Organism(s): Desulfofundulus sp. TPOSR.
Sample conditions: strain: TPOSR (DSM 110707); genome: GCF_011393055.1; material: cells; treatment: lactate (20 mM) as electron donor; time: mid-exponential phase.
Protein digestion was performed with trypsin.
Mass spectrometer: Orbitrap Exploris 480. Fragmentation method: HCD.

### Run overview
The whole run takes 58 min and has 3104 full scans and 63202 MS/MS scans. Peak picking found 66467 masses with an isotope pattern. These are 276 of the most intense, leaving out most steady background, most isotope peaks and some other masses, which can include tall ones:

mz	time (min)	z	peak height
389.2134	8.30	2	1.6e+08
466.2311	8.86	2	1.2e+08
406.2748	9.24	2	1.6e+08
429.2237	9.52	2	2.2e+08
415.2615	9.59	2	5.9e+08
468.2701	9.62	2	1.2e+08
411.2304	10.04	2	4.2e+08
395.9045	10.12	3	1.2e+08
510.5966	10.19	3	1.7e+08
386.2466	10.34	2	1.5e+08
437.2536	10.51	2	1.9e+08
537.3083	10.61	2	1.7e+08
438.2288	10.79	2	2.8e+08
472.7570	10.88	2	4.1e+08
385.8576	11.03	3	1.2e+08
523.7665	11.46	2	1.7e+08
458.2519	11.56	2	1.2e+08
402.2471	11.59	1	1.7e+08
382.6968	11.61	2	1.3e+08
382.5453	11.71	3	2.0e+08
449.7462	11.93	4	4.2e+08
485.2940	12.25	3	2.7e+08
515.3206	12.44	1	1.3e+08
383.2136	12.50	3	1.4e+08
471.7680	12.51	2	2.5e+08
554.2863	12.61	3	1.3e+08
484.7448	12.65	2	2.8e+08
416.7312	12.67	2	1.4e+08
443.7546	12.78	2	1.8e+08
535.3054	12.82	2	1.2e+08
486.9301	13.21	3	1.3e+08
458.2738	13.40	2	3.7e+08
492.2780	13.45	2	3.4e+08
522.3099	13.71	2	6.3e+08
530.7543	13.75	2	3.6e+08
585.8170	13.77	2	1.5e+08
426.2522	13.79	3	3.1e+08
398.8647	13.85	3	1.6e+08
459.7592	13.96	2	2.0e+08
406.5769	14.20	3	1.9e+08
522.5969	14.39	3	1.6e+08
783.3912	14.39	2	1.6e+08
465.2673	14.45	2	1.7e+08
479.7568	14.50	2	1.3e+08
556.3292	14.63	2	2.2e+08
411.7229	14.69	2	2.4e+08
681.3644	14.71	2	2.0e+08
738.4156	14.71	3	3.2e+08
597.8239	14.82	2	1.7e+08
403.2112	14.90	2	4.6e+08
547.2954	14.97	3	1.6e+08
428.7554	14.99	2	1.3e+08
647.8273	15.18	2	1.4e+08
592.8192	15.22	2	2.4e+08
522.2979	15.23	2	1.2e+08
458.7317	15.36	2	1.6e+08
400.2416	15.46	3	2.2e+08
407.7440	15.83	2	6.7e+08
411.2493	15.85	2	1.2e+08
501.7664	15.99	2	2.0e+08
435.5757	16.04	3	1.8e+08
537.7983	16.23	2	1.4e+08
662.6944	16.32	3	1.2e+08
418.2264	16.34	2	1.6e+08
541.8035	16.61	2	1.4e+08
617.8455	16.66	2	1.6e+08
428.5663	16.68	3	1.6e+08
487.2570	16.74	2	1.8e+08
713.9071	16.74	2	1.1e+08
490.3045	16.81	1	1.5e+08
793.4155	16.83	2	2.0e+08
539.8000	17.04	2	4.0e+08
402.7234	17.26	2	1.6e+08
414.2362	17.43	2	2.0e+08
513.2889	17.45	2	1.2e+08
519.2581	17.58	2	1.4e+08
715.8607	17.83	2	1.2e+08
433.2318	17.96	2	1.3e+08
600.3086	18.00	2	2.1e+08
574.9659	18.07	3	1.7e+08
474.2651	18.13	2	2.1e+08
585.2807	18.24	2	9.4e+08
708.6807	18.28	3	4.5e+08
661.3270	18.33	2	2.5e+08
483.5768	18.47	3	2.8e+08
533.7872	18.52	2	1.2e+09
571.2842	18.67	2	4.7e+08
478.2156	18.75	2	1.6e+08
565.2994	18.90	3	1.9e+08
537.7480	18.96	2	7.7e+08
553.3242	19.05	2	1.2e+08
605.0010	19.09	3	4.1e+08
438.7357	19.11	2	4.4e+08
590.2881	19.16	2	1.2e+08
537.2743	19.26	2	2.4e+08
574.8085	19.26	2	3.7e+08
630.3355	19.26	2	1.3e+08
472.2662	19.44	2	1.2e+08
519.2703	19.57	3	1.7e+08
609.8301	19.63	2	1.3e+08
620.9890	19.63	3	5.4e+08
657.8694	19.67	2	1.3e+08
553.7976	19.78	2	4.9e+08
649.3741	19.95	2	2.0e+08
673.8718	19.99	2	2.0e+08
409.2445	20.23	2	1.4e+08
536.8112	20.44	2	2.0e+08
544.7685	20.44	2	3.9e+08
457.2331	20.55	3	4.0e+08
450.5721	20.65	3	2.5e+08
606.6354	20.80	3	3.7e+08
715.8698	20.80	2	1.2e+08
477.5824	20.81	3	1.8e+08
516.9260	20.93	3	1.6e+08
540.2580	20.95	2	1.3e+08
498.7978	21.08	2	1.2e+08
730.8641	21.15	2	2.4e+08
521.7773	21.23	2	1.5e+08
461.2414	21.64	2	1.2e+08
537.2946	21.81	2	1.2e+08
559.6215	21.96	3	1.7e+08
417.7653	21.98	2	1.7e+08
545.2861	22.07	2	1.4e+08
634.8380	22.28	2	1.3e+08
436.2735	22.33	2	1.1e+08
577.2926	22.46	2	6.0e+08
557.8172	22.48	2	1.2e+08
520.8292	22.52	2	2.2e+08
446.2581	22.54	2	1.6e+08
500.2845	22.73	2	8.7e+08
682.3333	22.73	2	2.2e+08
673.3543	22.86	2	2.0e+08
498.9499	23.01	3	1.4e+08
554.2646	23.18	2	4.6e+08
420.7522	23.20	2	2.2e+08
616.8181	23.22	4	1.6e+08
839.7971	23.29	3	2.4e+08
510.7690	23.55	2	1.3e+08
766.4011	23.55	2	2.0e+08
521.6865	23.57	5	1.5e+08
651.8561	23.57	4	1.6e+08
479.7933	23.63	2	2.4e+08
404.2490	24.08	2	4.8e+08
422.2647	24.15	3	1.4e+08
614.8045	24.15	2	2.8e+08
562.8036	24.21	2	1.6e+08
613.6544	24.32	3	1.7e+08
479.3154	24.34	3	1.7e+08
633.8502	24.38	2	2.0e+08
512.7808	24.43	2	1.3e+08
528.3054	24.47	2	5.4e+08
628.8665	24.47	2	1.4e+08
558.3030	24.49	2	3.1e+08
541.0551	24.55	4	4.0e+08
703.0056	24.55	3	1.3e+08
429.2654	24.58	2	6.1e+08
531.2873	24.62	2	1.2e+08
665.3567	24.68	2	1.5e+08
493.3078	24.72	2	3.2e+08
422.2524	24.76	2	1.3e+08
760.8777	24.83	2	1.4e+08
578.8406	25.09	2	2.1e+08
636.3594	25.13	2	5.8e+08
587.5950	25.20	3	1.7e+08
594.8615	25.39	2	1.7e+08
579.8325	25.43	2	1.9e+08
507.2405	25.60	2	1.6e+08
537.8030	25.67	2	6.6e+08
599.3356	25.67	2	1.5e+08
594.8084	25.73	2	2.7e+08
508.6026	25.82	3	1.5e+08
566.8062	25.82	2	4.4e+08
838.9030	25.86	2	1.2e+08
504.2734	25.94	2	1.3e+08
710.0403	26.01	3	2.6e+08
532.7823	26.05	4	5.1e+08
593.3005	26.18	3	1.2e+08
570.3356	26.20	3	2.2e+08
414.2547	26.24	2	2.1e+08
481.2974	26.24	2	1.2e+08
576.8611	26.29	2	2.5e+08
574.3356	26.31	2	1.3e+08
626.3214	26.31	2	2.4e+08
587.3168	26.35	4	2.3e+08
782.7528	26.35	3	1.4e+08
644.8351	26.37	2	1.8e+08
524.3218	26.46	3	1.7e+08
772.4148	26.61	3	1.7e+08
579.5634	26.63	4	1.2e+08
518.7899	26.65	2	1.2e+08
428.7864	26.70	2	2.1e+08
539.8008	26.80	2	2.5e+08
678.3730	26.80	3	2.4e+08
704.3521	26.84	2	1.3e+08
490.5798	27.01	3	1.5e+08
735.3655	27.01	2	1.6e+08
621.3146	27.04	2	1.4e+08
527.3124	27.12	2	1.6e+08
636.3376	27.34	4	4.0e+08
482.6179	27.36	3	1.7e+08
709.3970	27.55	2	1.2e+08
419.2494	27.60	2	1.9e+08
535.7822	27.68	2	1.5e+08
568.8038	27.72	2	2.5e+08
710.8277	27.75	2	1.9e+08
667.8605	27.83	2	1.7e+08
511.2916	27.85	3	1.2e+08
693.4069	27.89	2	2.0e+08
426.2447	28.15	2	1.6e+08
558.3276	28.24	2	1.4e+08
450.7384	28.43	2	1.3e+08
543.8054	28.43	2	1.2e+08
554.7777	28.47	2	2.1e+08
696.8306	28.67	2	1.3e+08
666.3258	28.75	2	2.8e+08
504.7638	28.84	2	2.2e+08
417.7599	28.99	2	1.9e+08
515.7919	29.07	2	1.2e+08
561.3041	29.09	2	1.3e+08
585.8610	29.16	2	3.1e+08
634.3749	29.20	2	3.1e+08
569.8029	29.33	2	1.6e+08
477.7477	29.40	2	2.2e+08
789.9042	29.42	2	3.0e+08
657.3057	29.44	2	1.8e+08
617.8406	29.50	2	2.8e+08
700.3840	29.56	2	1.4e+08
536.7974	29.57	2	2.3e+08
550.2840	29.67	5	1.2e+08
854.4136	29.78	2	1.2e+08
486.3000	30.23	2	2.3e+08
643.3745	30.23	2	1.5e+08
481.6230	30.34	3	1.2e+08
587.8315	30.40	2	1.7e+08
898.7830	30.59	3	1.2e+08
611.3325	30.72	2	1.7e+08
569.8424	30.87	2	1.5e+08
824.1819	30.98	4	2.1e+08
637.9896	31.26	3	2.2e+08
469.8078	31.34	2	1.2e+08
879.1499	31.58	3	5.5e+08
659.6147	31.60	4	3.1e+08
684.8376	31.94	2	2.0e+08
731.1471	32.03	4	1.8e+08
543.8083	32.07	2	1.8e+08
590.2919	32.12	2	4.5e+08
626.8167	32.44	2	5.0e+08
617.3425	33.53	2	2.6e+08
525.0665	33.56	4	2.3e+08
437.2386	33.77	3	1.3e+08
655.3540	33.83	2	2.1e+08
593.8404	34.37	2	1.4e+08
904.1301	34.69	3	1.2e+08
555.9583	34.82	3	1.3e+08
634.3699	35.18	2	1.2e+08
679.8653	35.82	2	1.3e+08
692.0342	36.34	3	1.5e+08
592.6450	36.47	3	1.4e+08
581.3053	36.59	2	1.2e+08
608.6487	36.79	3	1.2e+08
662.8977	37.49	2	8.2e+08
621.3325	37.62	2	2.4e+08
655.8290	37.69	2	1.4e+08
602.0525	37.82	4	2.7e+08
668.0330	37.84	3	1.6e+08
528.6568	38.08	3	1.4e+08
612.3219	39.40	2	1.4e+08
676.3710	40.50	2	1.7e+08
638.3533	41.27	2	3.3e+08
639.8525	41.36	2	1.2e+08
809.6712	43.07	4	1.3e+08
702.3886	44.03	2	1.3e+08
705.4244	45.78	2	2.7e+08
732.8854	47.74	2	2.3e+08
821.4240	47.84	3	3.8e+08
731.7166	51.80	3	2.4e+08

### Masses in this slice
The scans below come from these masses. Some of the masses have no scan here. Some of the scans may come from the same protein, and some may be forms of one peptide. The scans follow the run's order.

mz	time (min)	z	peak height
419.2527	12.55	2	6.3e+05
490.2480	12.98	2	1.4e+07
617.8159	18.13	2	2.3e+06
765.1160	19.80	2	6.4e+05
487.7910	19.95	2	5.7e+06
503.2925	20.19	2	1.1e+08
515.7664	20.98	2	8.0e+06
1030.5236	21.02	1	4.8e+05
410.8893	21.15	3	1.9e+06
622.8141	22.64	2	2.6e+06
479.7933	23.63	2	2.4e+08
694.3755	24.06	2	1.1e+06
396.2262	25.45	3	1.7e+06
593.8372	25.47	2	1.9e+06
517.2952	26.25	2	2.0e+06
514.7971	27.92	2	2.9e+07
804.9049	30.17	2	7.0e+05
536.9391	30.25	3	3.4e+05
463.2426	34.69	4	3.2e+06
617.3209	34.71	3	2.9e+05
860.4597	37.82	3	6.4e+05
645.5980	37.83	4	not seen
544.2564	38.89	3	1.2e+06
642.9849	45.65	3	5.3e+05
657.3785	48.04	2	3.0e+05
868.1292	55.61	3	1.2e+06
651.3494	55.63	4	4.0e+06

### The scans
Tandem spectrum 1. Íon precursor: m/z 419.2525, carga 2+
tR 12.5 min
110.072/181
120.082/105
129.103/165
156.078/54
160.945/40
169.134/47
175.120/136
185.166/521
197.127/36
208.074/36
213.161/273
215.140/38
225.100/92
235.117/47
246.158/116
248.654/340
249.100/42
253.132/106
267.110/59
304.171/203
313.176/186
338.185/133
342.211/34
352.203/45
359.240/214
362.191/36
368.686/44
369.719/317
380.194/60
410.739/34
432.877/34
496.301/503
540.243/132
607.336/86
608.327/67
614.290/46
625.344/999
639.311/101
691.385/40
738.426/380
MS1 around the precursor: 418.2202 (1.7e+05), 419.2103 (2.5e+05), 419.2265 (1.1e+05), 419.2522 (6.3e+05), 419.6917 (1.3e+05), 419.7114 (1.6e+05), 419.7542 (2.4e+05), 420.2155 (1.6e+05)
Fragment annotation: 625.344 -> y5; 185.166 -> a2; 496.301 -> y4; 738.426 -> y6; 248.654 -> y4^2; 369.719 -> y6^2; 213.161 -> b2; 359.240 -> y3; 304.171 -> y5-H2O^2; 313.176 -> y5^2; 110.072 -> imm. H; 175.120 -> y1; 607.336 -> y5-H2O; 380.194 -> internal IEH; 267.110 -> internal EH; 249.100 -> internal EH-H2O; 410.739 -> precursor-NH3^2; 342.211 -> y3-NH3
Proposed peptide: VIEHALR (55%) / VIHEALR (20%)

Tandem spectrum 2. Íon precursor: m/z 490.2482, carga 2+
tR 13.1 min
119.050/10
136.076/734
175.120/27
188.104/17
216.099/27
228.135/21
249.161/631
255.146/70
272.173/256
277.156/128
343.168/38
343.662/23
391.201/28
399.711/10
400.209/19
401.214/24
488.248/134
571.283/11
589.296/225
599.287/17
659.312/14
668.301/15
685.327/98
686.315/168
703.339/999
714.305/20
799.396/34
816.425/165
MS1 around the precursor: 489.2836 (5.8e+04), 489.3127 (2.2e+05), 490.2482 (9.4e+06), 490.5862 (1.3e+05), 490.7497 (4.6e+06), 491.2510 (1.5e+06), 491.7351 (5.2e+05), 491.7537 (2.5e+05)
Fragment annotation: none
Proposed peptide: no confident match

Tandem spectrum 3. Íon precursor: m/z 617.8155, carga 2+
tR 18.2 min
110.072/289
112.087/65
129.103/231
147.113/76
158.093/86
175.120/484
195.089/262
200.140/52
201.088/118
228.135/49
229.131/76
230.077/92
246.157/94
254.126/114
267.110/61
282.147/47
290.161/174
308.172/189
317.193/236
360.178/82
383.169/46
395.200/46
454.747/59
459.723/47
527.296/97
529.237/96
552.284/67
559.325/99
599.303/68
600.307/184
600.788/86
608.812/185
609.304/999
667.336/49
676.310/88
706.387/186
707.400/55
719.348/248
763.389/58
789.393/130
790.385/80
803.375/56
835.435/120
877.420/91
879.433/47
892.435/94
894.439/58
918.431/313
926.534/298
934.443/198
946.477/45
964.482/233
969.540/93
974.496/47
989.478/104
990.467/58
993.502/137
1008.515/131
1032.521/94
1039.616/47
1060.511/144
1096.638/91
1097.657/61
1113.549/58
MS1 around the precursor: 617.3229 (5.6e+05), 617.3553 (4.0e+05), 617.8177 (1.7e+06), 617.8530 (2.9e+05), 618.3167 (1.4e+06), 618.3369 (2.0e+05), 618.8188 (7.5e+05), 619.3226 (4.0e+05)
Fragment annotation: 609.304 -> precursor-NH3^2; 175.120 -> y1; 918.431 -> b7; 317.193 -> y3; 964.482 -> y8; 706.387 -> y6; 608.812 -> precursor-H2O^2; 1060.511 -> b9; 789.393 -> b6; 835.435 -> y7; 201.088 -> internal EA; 254.126 -> b2-NH3; 989.478 -> b8; 559.325 -> y5; 529.237 -> b4; 246.157 -> y2; 1032.521 -> a9; 676.310 -> b5; 158.093 -> y1-NH3; 229.131 -> y2-NH3; 552.284 -> y9-NH3^2; 112.087 -> imm. R-NH3; 459.723 -> b7^2; 395.200 -> b6^2; 383.169 -> b3-NH3; 946.477 -> y8-H2O
Proposed peptide: NREEFLEAAR (99%)
From: Ppx/GppA phosphatase (SAMN02745219_01042, A0A1M6DY34, Desulfofundulus thermosubterraneus)

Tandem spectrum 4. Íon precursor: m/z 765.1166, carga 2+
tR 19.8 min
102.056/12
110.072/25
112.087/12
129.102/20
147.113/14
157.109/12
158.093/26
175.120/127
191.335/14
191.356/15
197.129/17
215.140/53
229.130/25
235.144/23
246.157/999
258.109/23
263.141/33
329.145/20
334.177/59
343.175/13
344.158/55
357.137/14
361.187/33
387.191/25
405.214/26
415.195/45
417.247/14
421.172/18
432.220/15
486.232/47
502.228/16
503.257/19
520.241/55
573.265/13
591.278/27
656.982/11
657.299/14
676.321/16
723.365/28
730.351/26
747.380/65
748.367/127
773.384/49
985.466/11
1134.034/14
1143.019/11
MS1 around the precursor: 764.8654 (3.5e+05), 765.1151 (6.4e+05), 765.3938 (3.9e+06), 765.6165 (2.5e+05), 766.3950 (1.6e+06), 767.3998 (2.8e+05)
Fragment annotation: none
Proposed peptide: no reliable match

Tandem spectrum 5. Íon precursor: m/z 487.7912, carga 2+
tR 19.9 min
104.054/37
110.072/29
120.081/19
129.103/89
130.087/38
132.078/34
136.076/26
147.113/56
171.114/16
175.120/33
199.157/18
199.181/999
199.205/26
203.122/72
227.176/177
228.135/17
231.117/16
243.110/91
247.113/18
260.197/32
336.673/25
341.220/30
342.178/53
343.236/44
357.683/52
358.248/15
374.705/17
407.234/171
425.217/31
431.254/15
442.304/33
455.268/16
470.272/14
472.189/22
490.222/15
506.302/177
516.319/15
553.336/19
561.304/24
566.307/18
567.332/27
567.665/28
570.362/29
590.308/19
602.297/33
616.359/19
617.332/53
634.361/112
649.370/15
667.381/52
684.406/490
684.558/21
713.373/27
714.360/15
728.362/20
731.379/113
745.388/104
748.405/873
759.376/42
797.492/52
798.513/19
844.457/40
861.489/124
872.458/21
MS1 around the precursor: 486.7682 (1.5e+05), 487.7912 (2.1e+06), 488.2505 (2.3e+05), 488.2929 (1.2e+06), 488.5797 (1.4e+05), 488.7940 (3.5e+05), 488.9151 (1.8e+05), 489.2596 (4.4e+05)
Fragment annotation: 199.181 -> a2; 748.405 -> y6; 684.406 -> y6-CH4SO; 227.176 -> b2; 506.302 -> y4; 407.234 -> y3; 861.489 -> y7; 731.379 -> y6-NH3; 634.361 -> y5; 243.110 -> internal NQ; 129.103 -> y1-H2O; 147.113 -> y1; 342.178 -> internal NQV; 617.332 -> y5-NH3; 797.492 -> y7-CH4SO; 343.236 -> y3-CH4SO; 844.457 -> y7-NH3; 130.087 -> y1-NH3; 104.054 -> imm. M; 442.304 -> y4-CH4SO; 260.197 -> y2; 341.220 -> b3; 570.362 -> y5-CH4SO; 247.113 -> internal VM(ox); 228.135 -> internal IN; 374.705 -> y6^2
Proposed peptide: LINQVM(ox)LK (99%)
From: Small ribosomal subunit protein uS7 (rpsG, A0A1M6LYQ8, Desulfofundulus thermosubterraneus)

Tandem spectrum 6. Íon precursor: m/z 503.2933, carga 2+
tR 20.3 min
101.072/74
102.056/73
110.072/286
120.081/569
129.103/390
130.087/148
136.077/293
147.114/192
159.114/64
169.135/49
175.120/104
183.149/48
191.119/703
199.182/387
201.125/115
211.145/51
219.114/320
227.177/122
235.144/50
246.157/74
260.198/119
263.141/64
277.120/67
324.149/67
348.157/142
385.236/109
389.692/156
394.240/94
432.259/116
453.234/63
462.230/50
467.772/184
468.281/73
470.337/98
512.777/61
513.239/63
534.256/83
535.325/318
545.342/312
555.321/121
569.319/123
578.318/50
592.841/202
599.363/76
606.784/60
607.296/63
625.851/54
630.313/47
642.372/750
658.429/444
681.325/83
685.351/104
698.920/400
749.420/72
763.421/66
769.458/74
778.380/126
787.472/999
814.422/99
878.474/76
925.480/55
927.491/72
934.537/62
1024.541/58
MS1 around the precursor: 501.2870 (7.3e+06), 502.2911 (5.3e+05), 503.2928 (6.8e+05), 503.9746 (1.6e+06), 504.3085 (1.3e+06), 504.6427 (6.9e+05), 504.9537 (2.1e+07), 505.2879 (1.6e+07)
Fragment annotation: 787.472 -> y6; 191.119 -> a2; 120.081 -> imm. F; 658.429 -> y5; 129.103 -> y1-H2O; 199.182 -> internal II-CO; 219.114 -> b2; 545.342 -> y4; 147.114 -> y1; 467.772 -> y7^2; 130.087 -> y1-NH3; 348.157 -> b3; 227.177 -> internal II; 432.259 -> y3; 385.236 -> y6-H2O^2; 394.240 -> y6^2; 769.458 -> y6-H2O; 102.056 -> imm. E; 277.120 -> internal FE; 934.537 -> y7
Proposed peptide: AFEIIREK (99%)
From: Small ribosomal subunit protein uS7 (rpsG, A0A1M6LYQ8, Desulfofundulus thermosubterraneus)

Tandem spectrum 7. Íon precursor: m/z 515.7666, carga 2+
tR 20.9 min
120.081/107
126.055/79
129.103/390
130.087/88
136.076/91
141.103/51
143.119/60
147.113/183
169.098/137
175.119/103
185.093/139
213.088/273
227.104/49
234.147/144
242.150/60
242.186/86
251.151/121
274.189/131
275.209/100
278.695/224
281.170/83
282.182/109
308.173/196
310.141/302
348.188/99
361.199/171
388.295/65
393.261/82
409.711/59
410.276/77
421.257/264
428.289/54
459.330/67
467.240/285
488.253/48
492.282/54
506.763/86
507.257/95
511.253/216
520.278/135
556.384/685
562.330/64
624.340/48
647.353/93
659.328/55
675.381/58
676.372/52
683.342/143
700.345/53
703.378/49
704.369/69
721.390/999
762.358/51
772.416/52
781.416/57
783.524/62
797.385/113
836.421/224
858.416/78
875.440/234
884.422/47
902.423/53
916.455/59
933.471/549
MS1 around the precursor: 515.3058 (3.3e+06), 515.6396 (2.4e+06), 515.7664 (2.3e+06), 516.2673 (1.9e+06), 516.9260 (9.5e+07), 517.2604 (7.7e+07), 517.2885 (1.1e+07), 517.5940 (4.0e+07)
Fragment annotation: 721.390 -> y6; 933.471 -> y8; 129.103 -> y1-H2O; 310.141 -> b3; 467.240 -> y8^2; 213.088 -> internal PD; 836.421 -> y7; 511.253 -> y4; 147.113 -> y1; 361.199 -> y6^2; 234.147 -> y2; 683.342 -> b6; 185.093 -> internal PD-CO; 520.278 -> b5; 797.385 -> b7; 348.188 -> y3; 507.257 -> precursor-NH3^2; 136.076 -> imm. Y; 130.087 -> y1-NH3; 506.763 -> precursor-H2O^2; 704.369 -> y6-NH3; 409.711 -> y7-H2O^2; 492.282 -> a5; 703.378 -> y6-H2O; 624.340 -> y5; 488.253 -> internal PIYN; 884.422 -> b8
Proposed peptide: PPDPIYNSK (99%)
From: Small ribosomal subunit protein uS7 (rpsG, A0A1M6LYQ8, Desulfofundulus thermosubterraneus)

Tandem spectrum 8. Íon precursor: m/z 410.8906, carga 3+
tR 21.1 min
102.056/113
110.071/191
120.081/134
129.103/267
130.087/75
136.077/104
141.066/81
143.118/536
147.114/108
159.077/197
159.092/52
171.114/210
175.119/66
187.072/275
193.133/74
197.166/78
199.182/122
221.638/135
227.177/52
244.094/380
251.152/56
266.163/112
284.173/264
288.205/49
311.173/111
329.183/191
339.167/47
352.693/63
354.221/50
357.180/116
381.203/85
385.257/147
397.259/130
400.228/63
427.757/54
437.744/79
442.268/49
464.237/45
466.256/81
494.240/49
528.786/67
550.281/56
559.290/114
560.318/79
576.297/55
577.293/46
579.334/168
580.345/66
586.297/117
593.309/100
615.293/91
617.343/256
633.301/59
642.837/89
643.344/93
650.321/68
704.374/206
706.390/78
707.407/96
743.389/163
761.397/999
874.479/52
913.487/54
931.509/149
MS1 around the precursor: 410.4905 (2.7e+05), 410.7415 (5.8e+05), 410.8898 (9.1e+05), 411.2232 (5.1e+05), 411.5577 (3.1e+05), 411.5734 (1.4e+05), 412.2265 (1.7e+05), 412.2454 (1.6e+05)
Fragment annotation: 761.397 -> y7; 143.118 -> a2; 244.094 -> internal GEG; 187.072 -> internal GE; 129.103 -> y1-H2O; 284.173 -> y2; 617.343 -> y5; 171.114 -> b2; 704.374 -> y6; 159.077 -> internal GE-CO; 110.071 -> imm. H; 329.183 -> a4; 743.389 -> y7-H2O; 931.509 -> y9; 397.259 -> y3; 357.180 -> b4; 559.290 -> y11^2; 102.056 -> imm. E; 266.163 -> y2-H2O; 311.173 -> y9^3; 147.114 -> y1; 136.077 -> imm. Y; 381.203 -> y7^2; 466.256 -> y9^2; 560.318 -> y4; 437.744 -> y8^2; 130.087 -> y1-NH3; 352.693 -> y6^2; 251.152 -> internal LH; 550.281 -> y11-H2O^2; 913.487 -> y9-H2O; 874.479 -> y8; 339.167 -> b4-H2O
Proposed peptide: LGEGIGSGYLHK (99%)
From: Ppx/GppA phosphatase (SAMN02745219_01042, A0A1M6DY34, Desulfofundulus thermosubterraneus)

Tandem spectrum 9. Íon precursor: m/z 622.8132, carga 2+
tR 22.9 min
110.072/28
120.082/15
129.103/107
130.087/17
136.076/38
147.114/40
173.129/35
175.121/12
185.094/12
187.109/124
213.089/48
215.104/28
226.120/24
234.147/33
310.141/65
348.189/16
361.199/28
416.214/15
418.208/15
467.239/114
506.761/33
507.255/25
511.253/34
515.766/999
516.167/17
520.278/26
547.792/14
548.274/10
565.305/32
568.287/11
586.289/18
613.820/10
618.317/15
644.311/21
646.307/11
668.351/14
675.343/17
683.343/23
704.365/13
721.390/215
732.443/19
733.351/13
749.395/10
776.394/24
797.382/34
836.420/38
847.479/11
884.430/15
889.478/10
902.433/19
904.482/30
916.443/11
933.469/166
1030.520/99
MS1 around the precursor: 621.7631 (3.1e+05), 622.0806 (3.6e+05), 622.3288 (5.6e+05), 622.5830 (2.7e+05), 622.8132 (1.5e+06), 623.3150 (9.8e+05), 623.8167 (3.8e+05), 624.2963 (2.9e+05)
Relative to scan 7, the neutral mass is about 214.09 Da heavier. Recurring here: scan 7's y2, y3, y4, y6, y6^2, y7, y8 and y8^2.
Fragment annotation: 515.766 -> y9^2; 721.390 -> y6; 933.469 -> y8; 187.109 -> a2; 467.239 -> y8^2; 129.103 -> y1-H2O; 1030.520 -> y9; 310.141 -> internal PPD; 213.089 -> internal PD; 147.114 -> y1; 836.420 -> y7; 136.076 -> imm. Y; 511.253 -> y4; 506.761 -> y9-H2O^2; 234.147 -> y2; 565.305 -> y10^2; 361.199 -> y6^2; 215.104 -> b2; 520.278 -> internal PPDPI; 507.255 -> y9-NH3^2; 683.343 -> internal PPDPIY; 586.289 -> internal PDPIY; 130.087 -> y1-NH3; 348.189 -> y3; 704.365 -> y6-NH3; 185.094 -> internal PD-CO; 916.443 -> y8-NH3
Proposed peptide: DVPPDPIYNSK (99%)
From: Small ribosomal subunit protein uS7 (rpsG, A0A1M6LYQ8, Desulfofundulus thermosubterraneus)

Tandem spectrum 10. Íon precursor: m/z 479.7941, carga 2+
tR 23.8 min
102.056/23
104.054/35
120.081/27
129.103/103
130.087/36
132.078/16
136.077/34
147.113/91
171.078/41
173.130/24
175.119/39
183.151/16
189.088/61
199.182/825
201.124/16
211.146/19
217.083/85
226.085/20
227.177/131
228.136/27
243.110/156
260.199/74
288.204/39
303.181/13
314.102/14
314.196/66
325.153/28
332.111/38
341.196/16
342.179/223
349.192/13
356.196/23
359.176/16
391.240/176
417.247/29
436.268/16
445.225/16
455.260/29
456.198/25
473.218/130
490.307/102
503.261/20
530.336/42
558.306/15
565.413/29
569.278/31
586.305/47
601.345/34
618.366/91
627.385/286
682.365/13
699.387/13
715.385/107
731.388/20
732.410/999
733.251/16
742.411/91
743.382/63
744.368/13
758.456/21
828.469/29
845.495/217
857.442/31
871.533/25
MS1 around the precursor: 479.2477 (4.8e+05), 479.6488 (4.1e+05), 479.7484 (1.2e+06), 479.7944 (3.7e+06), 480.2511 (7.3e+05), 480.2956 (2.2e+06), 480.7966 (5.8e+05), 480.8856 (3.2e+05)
Against scan 5, this peptide measures about 15.99 Da lighter. The peaks in common include scan 5's b2, y1 and y2. Moved by the same mass: scan 5's y3 to 391.240, y4 to 490.307, y5 to 618.366, y6 to 732.410, y7 to 845.495.
Fragment annotation: 732.410 -> y6; 199.182 -> a2; 342.179 -> internal NQV; 845.495 -> y7; 391.240 -> y3; 243.110 -> internal NQ; 227.177 -> b2; 473.218 -> internal NQVM; 715.385 -> y6-NH3; 129.103 -> y1-H2O; 490.307 -> y4; 618.366 -> y5; 147.113 -> y1; 260.199 -> y2; 130.087 -> y1-NH3; 104.054 -> imm. M; 601.345 -> y5-NH3; 455.260 -> internal INQV; 828.469 -> y7-NH3; 228.136 -> internal IN; 356.196 -> internal INQ; 359.176 -> internal QVM; 699.387 -> b6; 682.365 -> b6-NH3
Proposed peptide: LINQVMLK (99%)
From: Small ribosomal subunit protein uS7 (rpsG, A0A1M6LYQ8, Desulfofundulus thermosubterraneus)
Likely co-fragmented peptide: TDDPLEIR [z=2] - 175.119 -> y1; 217.083 -> b2; 288.204 -> y2; 332.111 -> b3; 417.247 -> y3; 530.336 -> y4; 627.385 -> y5; 742.411 -> y6; 857.442 -> y7

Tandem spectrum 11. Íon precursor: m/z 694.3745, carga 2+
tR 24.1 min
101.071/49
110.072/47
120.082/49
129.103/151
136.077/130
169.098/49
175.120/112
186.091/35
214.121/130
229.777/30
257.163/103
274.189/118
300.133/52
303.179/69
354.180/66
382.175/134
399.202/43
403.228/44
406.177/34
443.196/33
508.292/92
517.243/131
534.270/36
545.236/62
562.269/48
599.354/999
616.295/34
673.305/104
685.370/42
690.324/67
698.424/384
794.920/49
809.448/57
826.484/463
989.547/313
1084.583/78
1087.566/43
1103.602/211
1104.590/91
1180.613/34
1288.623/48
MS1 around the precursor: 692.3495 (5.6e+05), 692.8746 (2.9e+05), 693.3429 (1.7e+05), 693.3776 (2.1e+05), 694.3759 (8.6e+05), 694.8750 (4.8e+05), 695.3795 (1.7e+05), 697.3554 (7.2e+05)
Fragment annotation: 599.354 -> y5; 826.484 -> y7; 698.424 -> y6; 989.547 -> y8; 1103.602 -> y9; 129.103 -> a2; 382.175 -> b5-NH3; 136.077 -> imm. Y; 214.121 -> b3; 274.189 -> y2; 175.120 -> y1; 673.305 -> b7-NH3; 257.163 -> y2-NH3; 690.324 -> b7; 545.236 -> b6-NH3; 809.448 -> y7-NH3; 300.133 -> internal GGAN; 101.071 -> imm. Q; 562.269 -> b6; 403.228 -> y3; 399.202 -> b5; 685.370 -> precursor-H2O^2; 534.270 -> a6; 406.177 -> internal NYQ
Proposed peptide: VGGANYQVPVEVR (99%)
From: Small ribosomal subunit protein uS7 (rpsG, A0A1M6LYQ8, Desulfofundulus thermosubterraneus)

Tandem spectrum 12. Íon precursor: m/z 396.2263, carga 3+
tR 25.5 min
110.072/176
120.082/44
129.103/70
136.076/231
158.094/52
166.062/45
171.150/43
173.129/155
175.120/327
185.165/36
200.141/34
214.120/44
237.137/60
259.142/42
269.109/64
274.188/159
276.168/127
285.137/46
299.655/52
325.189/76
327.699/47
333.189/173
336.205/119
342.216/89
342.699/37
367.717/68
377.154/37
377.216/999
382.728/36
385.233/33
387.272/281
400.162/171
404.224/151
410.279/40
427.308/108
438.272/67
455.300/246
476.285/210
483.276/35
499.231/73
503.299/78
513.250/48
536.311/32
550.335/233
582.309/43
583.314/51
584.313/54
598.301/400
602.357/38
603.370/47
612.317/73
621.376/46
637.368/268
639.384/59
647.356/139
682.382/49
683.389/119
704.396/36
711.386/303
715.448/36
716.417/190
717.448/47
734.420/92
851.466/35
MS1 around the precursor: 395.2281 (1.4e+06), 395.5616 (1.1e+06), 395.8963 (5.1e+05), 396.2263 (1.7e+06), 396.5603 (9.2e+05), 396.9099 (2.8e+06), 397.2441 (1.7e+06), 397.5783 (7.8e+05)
Fragment annotation: 377.216 -> y3; 598.301 -> b5; 175.120 -> y1; 711.386 -> b6; 476.285 -> y4; 110.072 -> imm. H; 400.162 -> internal HFD; 276.168 -> y2; 336.205 -> b3; 683.389 -> a6; 499.231 -> internal VHFD; 237.137 -> internal VH; 158.094 -> y1-NH3; 299.655 -> b5^2; 513.250 -> internal HFDL; 285.137 -> internal HF; 120.082 -> imm. F; 171.150 -> a2; 259.142 -> y2-NH3; 704.396 -> y6; 851.466 -> y7; 483.276 -> b4
Proposed peptide: VVHFDLVTTR (99%)
From: Ppx/GppA phosphatase (SAMN02745219_01042, A0A1M6DY34, Desulfofundulus thermosubterraneus)
Likely co-fragmented peptide: KVNIPSYLVR [z=3] - 274.188 -> y2; 342.216 -> b3; 387.272 -> y3; 455.300 -> b4; 550.335 -> y4; 637.368 -> y5; 639.384 -> b6; 734.420 -> y6

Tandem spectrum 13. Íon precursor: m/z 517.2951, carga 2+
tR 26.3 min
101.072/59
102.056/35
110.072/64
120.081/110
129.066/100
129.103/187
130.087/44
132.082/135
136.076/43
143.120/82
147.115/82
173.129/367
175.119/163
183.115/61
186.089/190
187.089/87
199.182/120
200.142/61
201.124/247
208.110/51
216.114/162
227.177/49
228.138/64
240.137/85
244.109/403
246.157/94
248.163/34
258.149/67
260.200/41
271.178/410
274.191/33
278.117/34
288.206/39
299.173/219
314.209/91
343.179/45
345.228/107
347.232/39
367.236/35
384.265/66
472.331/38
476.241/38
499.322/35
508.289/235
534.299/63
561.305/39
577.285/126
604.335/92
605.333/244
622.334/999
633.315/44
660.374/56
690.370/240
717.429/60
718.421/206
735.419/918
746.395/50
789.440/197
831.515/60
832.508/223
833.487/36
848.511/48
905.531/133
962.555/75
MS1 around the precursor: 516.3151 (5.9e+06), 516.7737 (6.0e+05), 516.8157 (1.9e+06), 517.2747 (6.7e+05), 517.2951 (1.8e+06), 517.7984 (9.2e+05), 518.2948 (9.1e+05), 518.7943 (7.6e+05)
Fragment annotation: 622.334 -> y5; 735.419 -> y6; 271.178 -> a4; 508.289 -> y4; 299.173 -> b4; 186.089 -> b3; 175.119 -> y1; 905.531 -> y8; 345.228 -> y3; 129.066 -> b2; 246.157 -> y2; 962.555 -> y9; 228.138 -> internal GGL; 101.072 -> a2; 848.511 -> y7; 136.076 -> imm. Y
Proposed peptide: AGGLINYVAR (99%)
From: 3-isopropylmalate dehydratase small subunit (leuD, A0A1M6E4X9, Desulfofundulus thermosubterraneus)

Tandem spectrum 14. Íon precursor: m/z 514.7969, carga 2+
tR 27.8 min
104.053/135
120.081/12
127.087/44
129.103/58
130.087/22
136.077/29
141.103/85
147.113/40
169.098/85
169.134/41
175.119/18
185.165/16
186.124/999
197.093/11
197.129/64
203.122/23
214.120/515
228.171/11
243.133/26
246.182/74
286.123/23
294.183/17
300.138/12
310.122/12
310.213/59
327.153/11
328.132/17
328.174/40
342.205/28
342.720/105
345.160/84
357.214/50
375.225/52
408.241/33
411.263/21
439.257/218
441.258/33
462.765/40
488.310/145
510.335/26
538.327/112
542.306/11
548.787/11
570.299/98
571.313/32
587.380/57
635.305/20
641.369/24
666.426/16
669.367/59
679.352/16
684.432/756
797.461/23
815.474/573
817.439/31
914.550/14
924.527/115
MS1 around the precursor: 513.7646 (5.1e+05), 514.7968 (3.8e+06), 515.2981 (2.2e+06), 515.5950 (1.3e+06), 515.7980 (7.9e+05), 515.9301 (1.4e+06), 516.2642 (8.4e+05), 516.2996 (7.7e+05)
Fragment annotation: 186.124 -> a2; 684.432 -> y6; 815.474 -> y7; 214.120 -> b2; 439.257 -> internal PVLE; 488.310 -> y4; 104.053 -> imm. M; 538.327 -> internal PVLEV; 342.720 -> y6^2; 345.160 -> b3; 246.182 -> y2; 197.129 -> internal PV; 310.213 -> internal PVL; 129.103 -> y1-H2O; 587.380 -> y5; 375.225 -> y3; 357.214 -> y3-H2O; 169.134 -> internal PV-CO; 147.113 -> y1; 441.258 -> internal MPVL; 408.241 -> y7^2; 342.205 -> internal VLE; 243.133 -> internal LE; 797.461 -> y7-H2O; 130.087 -> y1-NH3; 328.132 -> b3-NH3; 666.426 -> y6-H2O; 914.550 -> y8; 327.153 -> b3-H2O; 228.171 -> y2-H2O; 197.093 -> b2-NH3
Proposed peptide: NVMPVLEVK (99%)
From: Small ribosomal subunit protein uS7 (rpsG, A0A1M6LYQ8, Desulfofundulus thermosubterraneus)

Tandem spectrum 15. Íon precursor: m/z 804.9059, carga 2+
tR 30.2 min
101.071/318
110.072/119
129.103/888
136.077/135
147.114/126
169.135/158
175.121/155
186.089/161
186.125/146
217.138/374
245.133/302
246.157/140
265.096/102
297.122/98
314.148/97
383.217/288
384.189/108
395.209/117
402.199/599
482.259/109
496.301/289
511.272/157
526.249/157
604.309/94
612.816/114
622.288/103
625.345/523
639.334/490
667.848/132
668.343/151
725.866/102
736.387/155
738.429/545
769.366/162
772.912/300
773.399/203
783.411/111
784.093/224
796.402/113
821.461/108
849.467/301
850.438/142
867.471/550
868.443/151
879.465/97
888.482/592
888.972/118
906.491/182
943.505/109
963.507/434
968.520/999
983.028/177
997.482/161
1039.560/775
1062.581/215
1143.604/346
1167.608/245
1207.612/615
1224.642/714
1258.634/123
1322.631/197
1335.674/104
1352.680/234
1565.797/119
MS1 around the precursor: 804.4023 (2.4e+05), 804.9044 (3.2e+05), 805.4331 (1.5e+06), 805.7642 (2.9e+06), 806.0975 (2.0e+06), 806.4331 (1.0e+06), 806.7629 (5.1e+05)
Fragment annotation: 129.103 -> y1-H2O; 1207.612 -> y10; 402.199 -> b4; 1143.604 -> y10-CH4SO; 101.071 -> imm. Q; 1322.631 -> y11; 769.366 -> y6; 997.482 -> y8; 868.443 -> y7; 147.114 -> y1; 1258.634 -> y11-CH4SO; 796.402 -> precursor-NH3^2; 384.189 -> b4-H2O; 622.288 -> y5; 725.866 -> y12^2; 604.309 -> y10^2
Proposed peptide: TGKDPLEVFEQAM(ox)K (90%)
From: Small ribosomal subunit protein uS7 (rpsG, A0A1M6LYQ8, Desulfofundulus thermosubterraneus)
Likely co-fragmented peptide: IM(ox)LHQPLGGVQGQATEIEIHAR [z=3] - 175.121 -> y1; 246.157 -> y2; 383.217 -> y3; 496.301 -> y4; 511.272 -> b4; 625.345 -> y5; 639.334 -> b5; 736.387 -> b6; 738.429 -> y6; 849.467 -> b7; 867.471 -> y7; 906.491 -> b8; 963.507 -> b9; 968.520 -> y8; 1039.560 -> y9; 1062.581 -> b10; 1224.642 -> y11

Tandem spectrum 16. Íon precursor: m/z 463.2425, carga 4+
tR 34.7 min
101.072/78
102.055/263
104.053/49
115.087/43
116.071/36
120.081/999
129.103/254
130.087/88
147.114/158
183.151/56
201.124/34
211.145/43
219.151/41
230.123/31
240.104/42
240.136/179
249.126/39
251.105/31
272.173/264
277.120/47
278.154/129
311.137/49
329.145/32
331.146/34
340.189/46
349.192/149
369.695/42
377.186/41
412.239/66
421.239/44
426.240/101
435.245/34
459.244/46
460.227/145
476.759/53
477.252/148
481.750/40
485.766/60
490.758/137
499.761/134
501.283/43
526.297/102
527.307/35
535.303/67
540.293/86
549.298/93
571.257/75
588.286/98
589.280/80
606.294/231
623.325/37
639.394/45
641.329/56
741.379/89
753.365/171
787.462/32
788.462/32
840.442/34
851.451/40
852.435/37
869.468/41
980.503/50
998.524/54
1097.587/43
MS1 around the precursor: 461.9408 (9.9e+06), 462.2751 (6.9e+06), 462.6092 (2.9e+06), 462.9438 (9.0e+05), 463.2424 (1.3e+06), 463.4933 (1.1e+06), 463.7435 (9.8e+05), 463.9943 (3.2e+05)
Fragment annotation: 120.081 -> imm. F; 102.055 -> a1; 129.103 -> y1-H2O; 606.294 -> y5; 240.136 -> b2-H2O; 753.365 -> y6; 147.114 -> y1; 349.192 -> y3; 477.252 -> y4; 460.227 -> y4-NH3; 490.758 -> b9-H2O^2; 499.761 -> b9^2; 278.154 -> y2; 526.297 -> b5-H2O; 426.240 -> b8-H2O^2; 588.286 -> y5-H2O; 549.298 -> b10^2; 130.087 -> y1-NH3; 540.293 -> b10-H2O^2; 101.072 -> imm. Q; 641.329 -> b6-H2O; 183.151 -> internal PL-CO; 998.524 -> b9; 980.503 -> b9-H2O; 311.137 -> internal EQA-H2O; 104.053 -> imm. M; 277.120 -> internal FE; 340.189 -> internal PLE; 459.244 -> y4-H2O; 211.145 -> internal PL; 1097.587 -> b10; 369.695 -> b7-H2O^2; 377.186 -> y6^2; 249.126 -> internal FE-CO; 852.435 -> y7; 435.245 -> b8^2; 331.146 -> internal QAM; 329.145 -> internal EQA
Proposed peptide: EKTGKDPLEVFEQAMK (99%)
From: Small ribosomal subunit protein uS7 (rpsG, A0A1M6LYQ8, Desulfofundulus thermosubterraneus)

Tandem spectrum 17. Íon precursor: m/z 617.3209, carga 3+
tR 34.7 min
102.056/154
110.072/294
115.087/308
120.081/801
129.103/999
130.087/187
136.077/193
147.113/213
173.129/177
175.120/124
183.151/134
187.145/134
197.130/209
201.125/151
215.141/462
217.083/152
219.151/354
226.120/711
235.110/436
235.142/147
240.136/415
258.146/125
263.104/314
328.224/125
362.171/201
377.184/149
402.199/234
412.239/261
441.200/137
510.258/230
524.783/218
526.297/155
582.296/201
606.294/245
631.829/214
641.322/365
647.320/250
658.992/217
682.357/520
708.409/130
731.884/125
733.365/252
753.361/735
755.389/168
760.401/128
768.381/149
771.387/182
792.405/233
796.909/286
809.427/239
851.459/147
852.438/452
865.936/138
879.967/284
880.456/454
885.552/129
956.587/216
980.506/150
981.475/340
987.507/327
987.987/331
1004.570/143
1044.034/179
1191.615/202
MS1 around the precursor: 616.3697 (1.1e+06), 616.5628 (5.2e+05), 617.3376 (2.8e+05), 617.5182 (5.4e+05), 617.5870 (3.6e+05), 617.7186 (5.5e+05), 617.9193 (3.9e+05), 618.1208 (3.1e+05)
Same neutral mass as scan 16, in a different charge state and at about the same time. The peaks in common include that scan's y1, y5, y6, y6^2 and y7.
Fragment annotation: 129.103 -> y1-H2O; 120.081 -> imm. F; 753.361 -> y6; 852.438 -> y7; 240.136 -> b2-H2O; 641.322 -> b6-H2O; 981.475 -> y8; 796.909 -> y14^2; 606.294 -> y5; 402.199 -> internal TGKD; 147.113 -> y1; 1191.615 -> y10; 130.087 -> y1-NH3; 526.297 -> b5-H2O; 102.056 -> a1; 980.506 -> b9-H2O; 377.184 -> y6^2; 851.459 -> b8-H2O; 258.146 -> b2
Proposed peptide: EKTGKDPLEVFEQAMK (90%)
From: Small ribosomal subunit protein uS7 (rpsG, A0A1M6LYQ8, Desulfofundulus thermosubterraneus)

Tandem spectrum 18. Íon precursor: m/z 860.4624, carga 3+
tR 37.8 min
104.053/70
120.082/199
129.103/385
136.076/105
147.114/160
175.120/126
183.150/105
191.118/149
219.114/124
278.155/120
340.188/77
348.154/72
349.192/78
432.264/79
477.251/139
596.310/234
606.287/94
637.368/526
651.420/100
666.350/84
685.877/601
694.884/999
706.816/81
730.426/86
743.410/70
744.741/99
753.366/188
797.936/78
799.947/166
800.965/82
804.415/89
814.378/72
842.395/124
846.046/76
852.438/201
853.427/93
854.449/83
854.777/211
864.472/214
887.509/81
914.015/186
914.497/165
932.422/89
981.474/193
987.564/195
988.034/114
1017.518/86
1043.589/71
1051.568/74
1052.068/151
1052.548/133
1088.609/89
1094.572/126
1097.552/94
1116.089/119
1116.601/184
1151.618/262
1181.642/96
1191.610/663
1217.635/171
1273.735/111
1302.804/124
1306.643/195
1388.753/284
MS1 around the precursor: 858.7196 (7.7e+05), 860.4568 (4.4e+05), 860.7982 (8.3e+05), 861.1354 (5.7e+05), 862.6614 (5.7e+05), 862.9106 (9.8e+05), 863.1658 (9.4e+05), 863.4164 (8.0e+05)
Relative to scan 16, this peptide measures about 729.42 Da heavier. Shared peaks include scan 16's y1, y2, y3, y4, y5, y6 and y7. Moved by the same mass, divided by the ion's charge: scan 16's b8^2 to 799.947 (b14^2 here), b9^2 to 864.472 (b15^2 here), b10^2 to 914.015 (b16^2 here).
Fragment annotation: 694.884 -> b12^2; 1191.610 -> y10; 685.877 -> b12-H2O^2; 637.368 -> b11^2; 129.103 -> y1-H2O; 1388.753 -> b12; 1151.618 -> b20^2; 596.310 -> y10^2; 864.472 -> b15^2; 854.777 -> precursor-NH3^3; 852.438 -> y7; 120.082 -> imm. F; 1306.643 -> y11; 987.564 -> b8; 981.474 -> y8; 753.366 -> y6; 914.015 -> b16^2; 1116.601 -> y19^2; 799.947 -> b14^2; 147.114 -> y1; 1052.068 -> b18^2; 191.118 -> a2; 477.251 -> y4; 1094.572 -> y9; 219.114 -> b2; 278.155 -> y2; 1116.089 -> b19^2; 1273.735 -> b11; 744.741 -> y19^3; 606.287 -> y5; 1088.609 -> b9; 730.426 -> b6; 854.449 -> precursor-H2O^3; 349.192 -> y3; 340.188 -> internal PLE; 1051.568 -> y18-NH3^2; 348.154 -> b3; 743.410 -> b13^2; 104.053 -> imm. M
Proposed peptide: AFEIIREKTGKDPLEVFEQAMK (99%)
From: Small ribosomal subunit protein uS7 (rpsG, A0A1M6LYQ8, Desulfofundulus thermosubterraneus)

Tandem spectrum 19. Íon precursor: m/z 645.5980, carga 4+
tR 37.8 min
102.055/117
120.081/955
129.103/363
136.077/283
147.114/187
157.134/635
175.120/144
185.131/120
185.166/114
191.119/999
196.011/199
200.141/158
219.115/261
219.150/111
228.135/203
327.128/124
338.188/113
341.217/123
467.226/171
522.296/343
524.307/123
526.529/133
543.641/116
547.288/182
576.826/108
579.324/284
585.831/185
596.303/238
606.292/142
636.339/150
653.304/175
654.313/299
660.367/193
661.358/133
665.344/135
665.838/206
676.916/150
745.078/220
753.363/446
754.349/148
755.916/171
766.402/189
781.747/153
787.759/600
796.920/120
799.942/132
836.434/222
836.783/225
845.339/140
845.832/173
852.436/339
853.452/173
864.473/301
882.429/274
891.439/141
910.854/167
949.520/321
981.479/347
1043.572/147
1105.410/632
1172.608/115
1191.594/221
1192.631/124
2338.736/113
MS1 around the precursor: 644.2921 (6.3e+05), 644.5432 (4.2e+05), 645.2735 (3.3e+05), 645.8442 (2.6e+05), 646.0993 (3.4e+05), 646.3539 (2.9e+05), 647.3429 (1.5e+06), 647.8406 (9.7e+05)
Same neutral mass as scan 18, at another charge and at about the same time. Recurring here: scan 18's b15^2, y1, y5, y6, y7, y8, y10 and y10^2.
Fragment annotation: 191.119 -> a2; 120.081 -> imm. F; 787.759 -> y20^3; 753.363 -> y6; 129.103 -> y1-H2O; 981.479 -> y8; 852.436 -> y7; 864.473 -> b15^2; 219.115 -> b2; 596.303 -> y10^2; 836.783 -> y21^3; 1191.594 -> y10; 147.114 -> y1; 606.292 -> y5; 799.942 -> b14^2; 102.055 -> imm. E; 1172.608 -> y20-NH3^2
Proposed peptide: AFEIIREKTGKDPLEVFEQAMK (90%)
From: Small ribosomal subunit protein uS7 (rpsG, A0A1M6LYQ8, Desulfofundulus thermosubterraneus)

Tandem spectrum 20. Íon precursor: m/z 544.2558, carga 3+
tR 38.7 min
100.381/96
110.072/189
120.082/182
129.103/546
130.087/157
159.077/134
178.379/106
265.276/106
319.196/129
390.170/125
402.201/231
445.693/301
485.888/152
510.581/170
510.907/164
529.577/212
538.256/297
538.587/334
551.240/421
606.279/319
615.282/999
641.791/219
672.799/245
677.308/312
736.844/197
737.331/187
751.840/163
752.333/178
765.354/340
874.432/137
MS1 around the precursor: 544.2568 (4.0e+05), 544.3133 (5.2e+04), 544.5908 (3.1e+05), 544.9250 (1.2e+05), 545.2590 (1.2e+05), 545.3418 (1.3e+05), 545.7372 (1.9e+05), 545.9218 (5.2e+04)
Against scan 15, the neutral mass is about 21.95 Da heavier. The peaks in common include that scan's b4. Shifted by that mass, divided by the ion's charge: that scan's y10^2 to 615.282, y12^2 to 736.844.
Fragment annotation: 615.282 -> y10^2; 129.103 -> y1-H2O; 765.354 -> y13^2; 538.587 -> precursor-NH3^3; 606.279 -> y10-H2O^2; 677.308 -> b12^2; 445.693 -> y7^2; 538.256 -> precursor-H2O^3; 672.799 -> y11^2; 402.201 -> b4; 641.791 -> b11^2; 736.844 -> y12^2; 120.082 -> imm. F; 130.087 -> y1-NH3; 159.077 -> b2
Proposed peptide: TGKDPLEVFEQAMK with a calcium ion in place of two protons (+37.947 Da); the site is not settled (90%)
From: Small ribosomal subunit protein uS7 (rpsG, A0A1M6LYQ8, Desulfofundulus thermosubterraneus)

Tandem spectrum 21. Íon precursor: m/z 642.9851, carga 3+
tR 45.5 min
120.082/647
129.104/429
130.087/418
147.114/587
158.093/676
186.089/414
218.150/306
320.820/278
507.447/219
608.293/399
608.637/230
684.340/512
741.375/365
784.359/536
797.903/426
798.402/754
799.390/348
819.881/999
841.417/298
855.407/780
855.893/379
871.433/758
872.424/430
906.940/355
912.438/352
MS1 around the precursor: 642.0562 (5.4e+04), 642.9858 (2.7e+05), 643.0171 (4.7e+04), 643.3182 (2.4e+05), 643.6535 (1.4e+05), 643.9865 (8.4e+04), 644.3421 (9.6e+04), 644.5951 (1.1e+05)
Fragment annotation: 871.433 -> y16^2; 798.402 -> y15^2 M+1; 158.093 -> a2; 120.082 -> imm. F; 147.114 -> y1; 684.340 -> y13^2; 129.104 -> y1-H2O; 797.903 -> y15^2; 130.087 -> y1-NH3; 186.089 -> b2; 906.940 -> y17^2; 218.150 -> y2
Proposed peptide: NAFNIGLPIFESPEAAAK and a calcium ion in place of two protons (+37.947 Da), position not fixed by the fragments (40%)
From: 3-isopropylmalate dehydratase small subunit (leuD, A0A1M6E4X9, Desulfofundulus thermosubterraneus), if the peptide is right

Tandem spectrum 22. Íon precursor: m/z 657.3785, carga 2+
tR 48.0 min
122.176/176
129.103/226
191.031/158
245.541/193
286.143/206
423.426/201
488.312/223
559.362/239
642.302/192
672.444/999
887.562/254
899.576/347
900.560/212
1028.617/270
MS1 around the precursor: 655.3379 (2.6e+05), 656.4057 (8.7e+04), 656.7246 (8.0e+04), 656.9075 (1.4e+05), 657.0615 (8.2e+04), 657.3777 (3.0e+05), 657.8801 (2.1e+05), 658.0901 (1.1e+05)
Fragment annotation: 672.444 -> y6; 899.576 -> y8; 1028.617 -> y9; 559.362 -> y5; 488.312 -> y4; 286.143 -> b3; 642.302 -> b6
Proposed peptide: ADVENILAILSR (90%)
From: Ppx/GppA phosphatase (SAMN02745219_01042, A0A1M6DY34, Desulfofundulus thermosubterraneus)

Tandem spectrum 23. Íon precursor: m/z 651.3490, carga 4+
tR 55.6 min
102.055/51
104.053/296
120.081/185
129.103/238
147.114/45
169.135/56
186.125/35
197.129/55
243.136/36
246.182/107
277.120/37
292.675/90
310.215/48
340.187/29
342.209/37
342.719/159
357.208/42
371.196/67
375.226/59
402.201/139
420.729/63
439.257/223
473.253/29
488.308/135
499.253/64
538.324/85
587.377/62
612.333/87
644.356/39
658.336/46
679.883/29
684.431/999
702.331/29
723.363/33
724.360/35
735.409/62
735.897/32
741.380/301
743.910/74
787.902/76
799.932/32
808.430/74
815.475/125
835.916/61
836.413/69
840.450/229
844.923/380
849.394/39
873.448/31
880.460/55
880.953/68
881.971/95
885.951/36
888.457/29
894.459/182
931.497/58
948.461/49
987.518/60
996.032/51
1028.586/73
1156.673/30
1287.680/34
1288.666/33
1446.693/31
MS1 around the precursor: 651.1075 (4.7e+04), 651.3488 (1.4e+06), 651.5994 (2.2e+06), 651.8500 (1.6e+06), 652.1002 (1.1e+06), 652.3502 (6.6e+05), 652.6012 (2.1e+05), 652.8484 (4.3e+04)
Relative to scan 14, the neutral mass is about 1573.79 Da heavier. Shared peaks include that scan's y1, y2, y3, y4, y5, y6, y6^2 and y7.
Fragment annotation: 684.431 -> y6; 844.923 -> b15^2; 741.380 -> b7; 104.053 -> imm. M; 129.103 -> y1-H2O; 840.450 -> b8; 439.257 -> internal PLEV; 120.081 -> imm. F; 894.459 -> b16^2; 342.719 -> y6^2; 402.201 -> b4; 488.308 -> y4; 815.475 -> y7; 246.182 -> y2; 881.971 -> y15^2; 612.333 -> b6; 538.324 -> internal PVLEV; 787.902 -> b14^2; 743.910 -> y13^2; 808.430 -> y14^2; 1028.586 -> y9; 836.413 -> b15-NH3^2; 371.196 -> b7^2; 499.253 -> b5; 420.729 -> b8^2; 735.409 -> y13-NH3^2; 587.377 -> y5; 835.916 -> b15-H2O^2; 987.518 -> b9; 375.226 -> y3; 931.497 -> y16^2; 169.135 -> internal PV-CO; 197.129 -> internal PV; 996.032 -> y17^2; 102.055 -> imm. E; 310.215 -> internal PVL; 658.336 -> b12^2; 147.114 -> y1; 644.356 -> y11^2; 277.120 -> internal FE; 885.951 -> b16-NH3^2; 243.136 -> internal LE; 186.125 -> internal GK; 724.360 -> b7-NH3; 723.363 -> b7-H2O; 799.932 -> y14-NH3^2; 1446.693 -> b13; 873.448 -> y15-NH3^2; 1156.673 -> y10; 340.187 -> internal PLE; 679.883 -> y12^2; 473.253 -> internal MKNV
Proposed peptide: TGKDPLEVFEQAMKNVMPVLEVK (99%)
From: Small ribosomal subunit protein uS7 (rpsG, A0A1M6LYQ8, Desulfofundulus thermosubterraneus)

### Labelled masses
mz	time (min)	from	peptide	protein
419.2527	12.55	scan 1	VIEHALR (uncertain)	-
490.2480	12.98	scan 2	no label	-
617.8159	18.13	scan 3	NREEFLEAAR	Ppx/GppA phosphatase (A0A1M6DY34)
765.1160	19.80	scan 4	no label	-
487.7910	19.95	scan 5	LINQVM(ox)LK	rpsG
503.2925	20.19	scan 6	AFEIIREK	rpsG
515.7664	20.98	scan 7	PPDPIYNSK	rpsG
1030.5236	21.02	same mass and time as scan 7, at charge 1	PPDPIYNSK	rpsG
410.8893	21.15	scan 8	LGEGIGSGYLHK	Ppx/GppA phosphatase (A0A1M6DY34)
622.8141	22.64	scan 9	DVPPDPIYNSK	rpsG
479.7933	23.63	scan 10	LINQVMLK	rpsG
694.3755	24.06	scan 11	VGGANYQVPVEVR	rpsG
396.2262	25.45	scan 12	VVHFDLVTTR	Ppx/GppA phosphatase (A0A1M6DY34)
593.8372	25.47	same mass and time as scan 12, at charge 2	VVHFDLVTTR	Ppx/GppA phosphatase (A0A1M6DY34)
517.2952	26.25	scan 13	AGGLINYVAR	leuD
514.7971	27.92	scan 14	NVMPVLEVK	rpsG
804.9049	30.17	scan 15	TGKDPLEVFEQAM(ox)K	rpsG
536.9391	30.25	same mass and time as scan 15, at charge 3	TGKDPLEVFEQAM(ox)K	rpsG
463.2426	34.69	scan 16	EKTGKDPLEVFEQAMK	rpsG
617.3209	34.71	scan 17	EKTGKDPLEVFEQAMK	rpsG
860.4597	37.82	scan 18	AFEIIREKTGKDPLEVFEQAMK	rpsG
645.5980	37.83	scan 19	AFEIIREKTGKDPLEVFEQAMK	rpsG
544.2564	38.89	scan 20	TGKDPLEVFEQAMK, carrying a calcium ion in place of two protons (+37.947 Da) at an undetermined site	rpsG
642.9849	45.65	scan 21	NAFNIGLPIFESPEAAAK with a calcium ion in place of two protons (+37.947 Da); the site is not settled (only a guess)	leuD, if the peptide is right
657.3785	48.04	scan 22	ADVENILAILSR	Ppx/GppA phosphatase (A0A1M6DY34)
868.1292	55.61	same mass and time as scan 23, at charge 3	TGKDPLEVFEQAMKNVMPVLEVK	rpsG
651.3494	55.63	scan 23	TGKDPLEVFEQAMKNVMPVLEVK	rpsG

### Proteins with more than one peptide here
- Scans 3, 8, 12 and 22: 4 peptides of Ppx/GppA phosphatase (SAMN02745219_01042, A0A1M6DY34, Desulfofundulus thermosubterraneus). These scans cover residues 37-58, 96-105 and 232-243 of its 310 residues.
- Scans 5, 6, 7, 9, 10, 11, 14, 15, 16, 17, 18, 19, 20 and 23: 10 peptides of Small ribosomal subunit protein uS7 (rpsG, A0A1M6LYQ8, Desulfofundulus thermosubterraneus). These scans cover residues 11-21, 26-33, 46-76 and 80-92 of its 156 residues.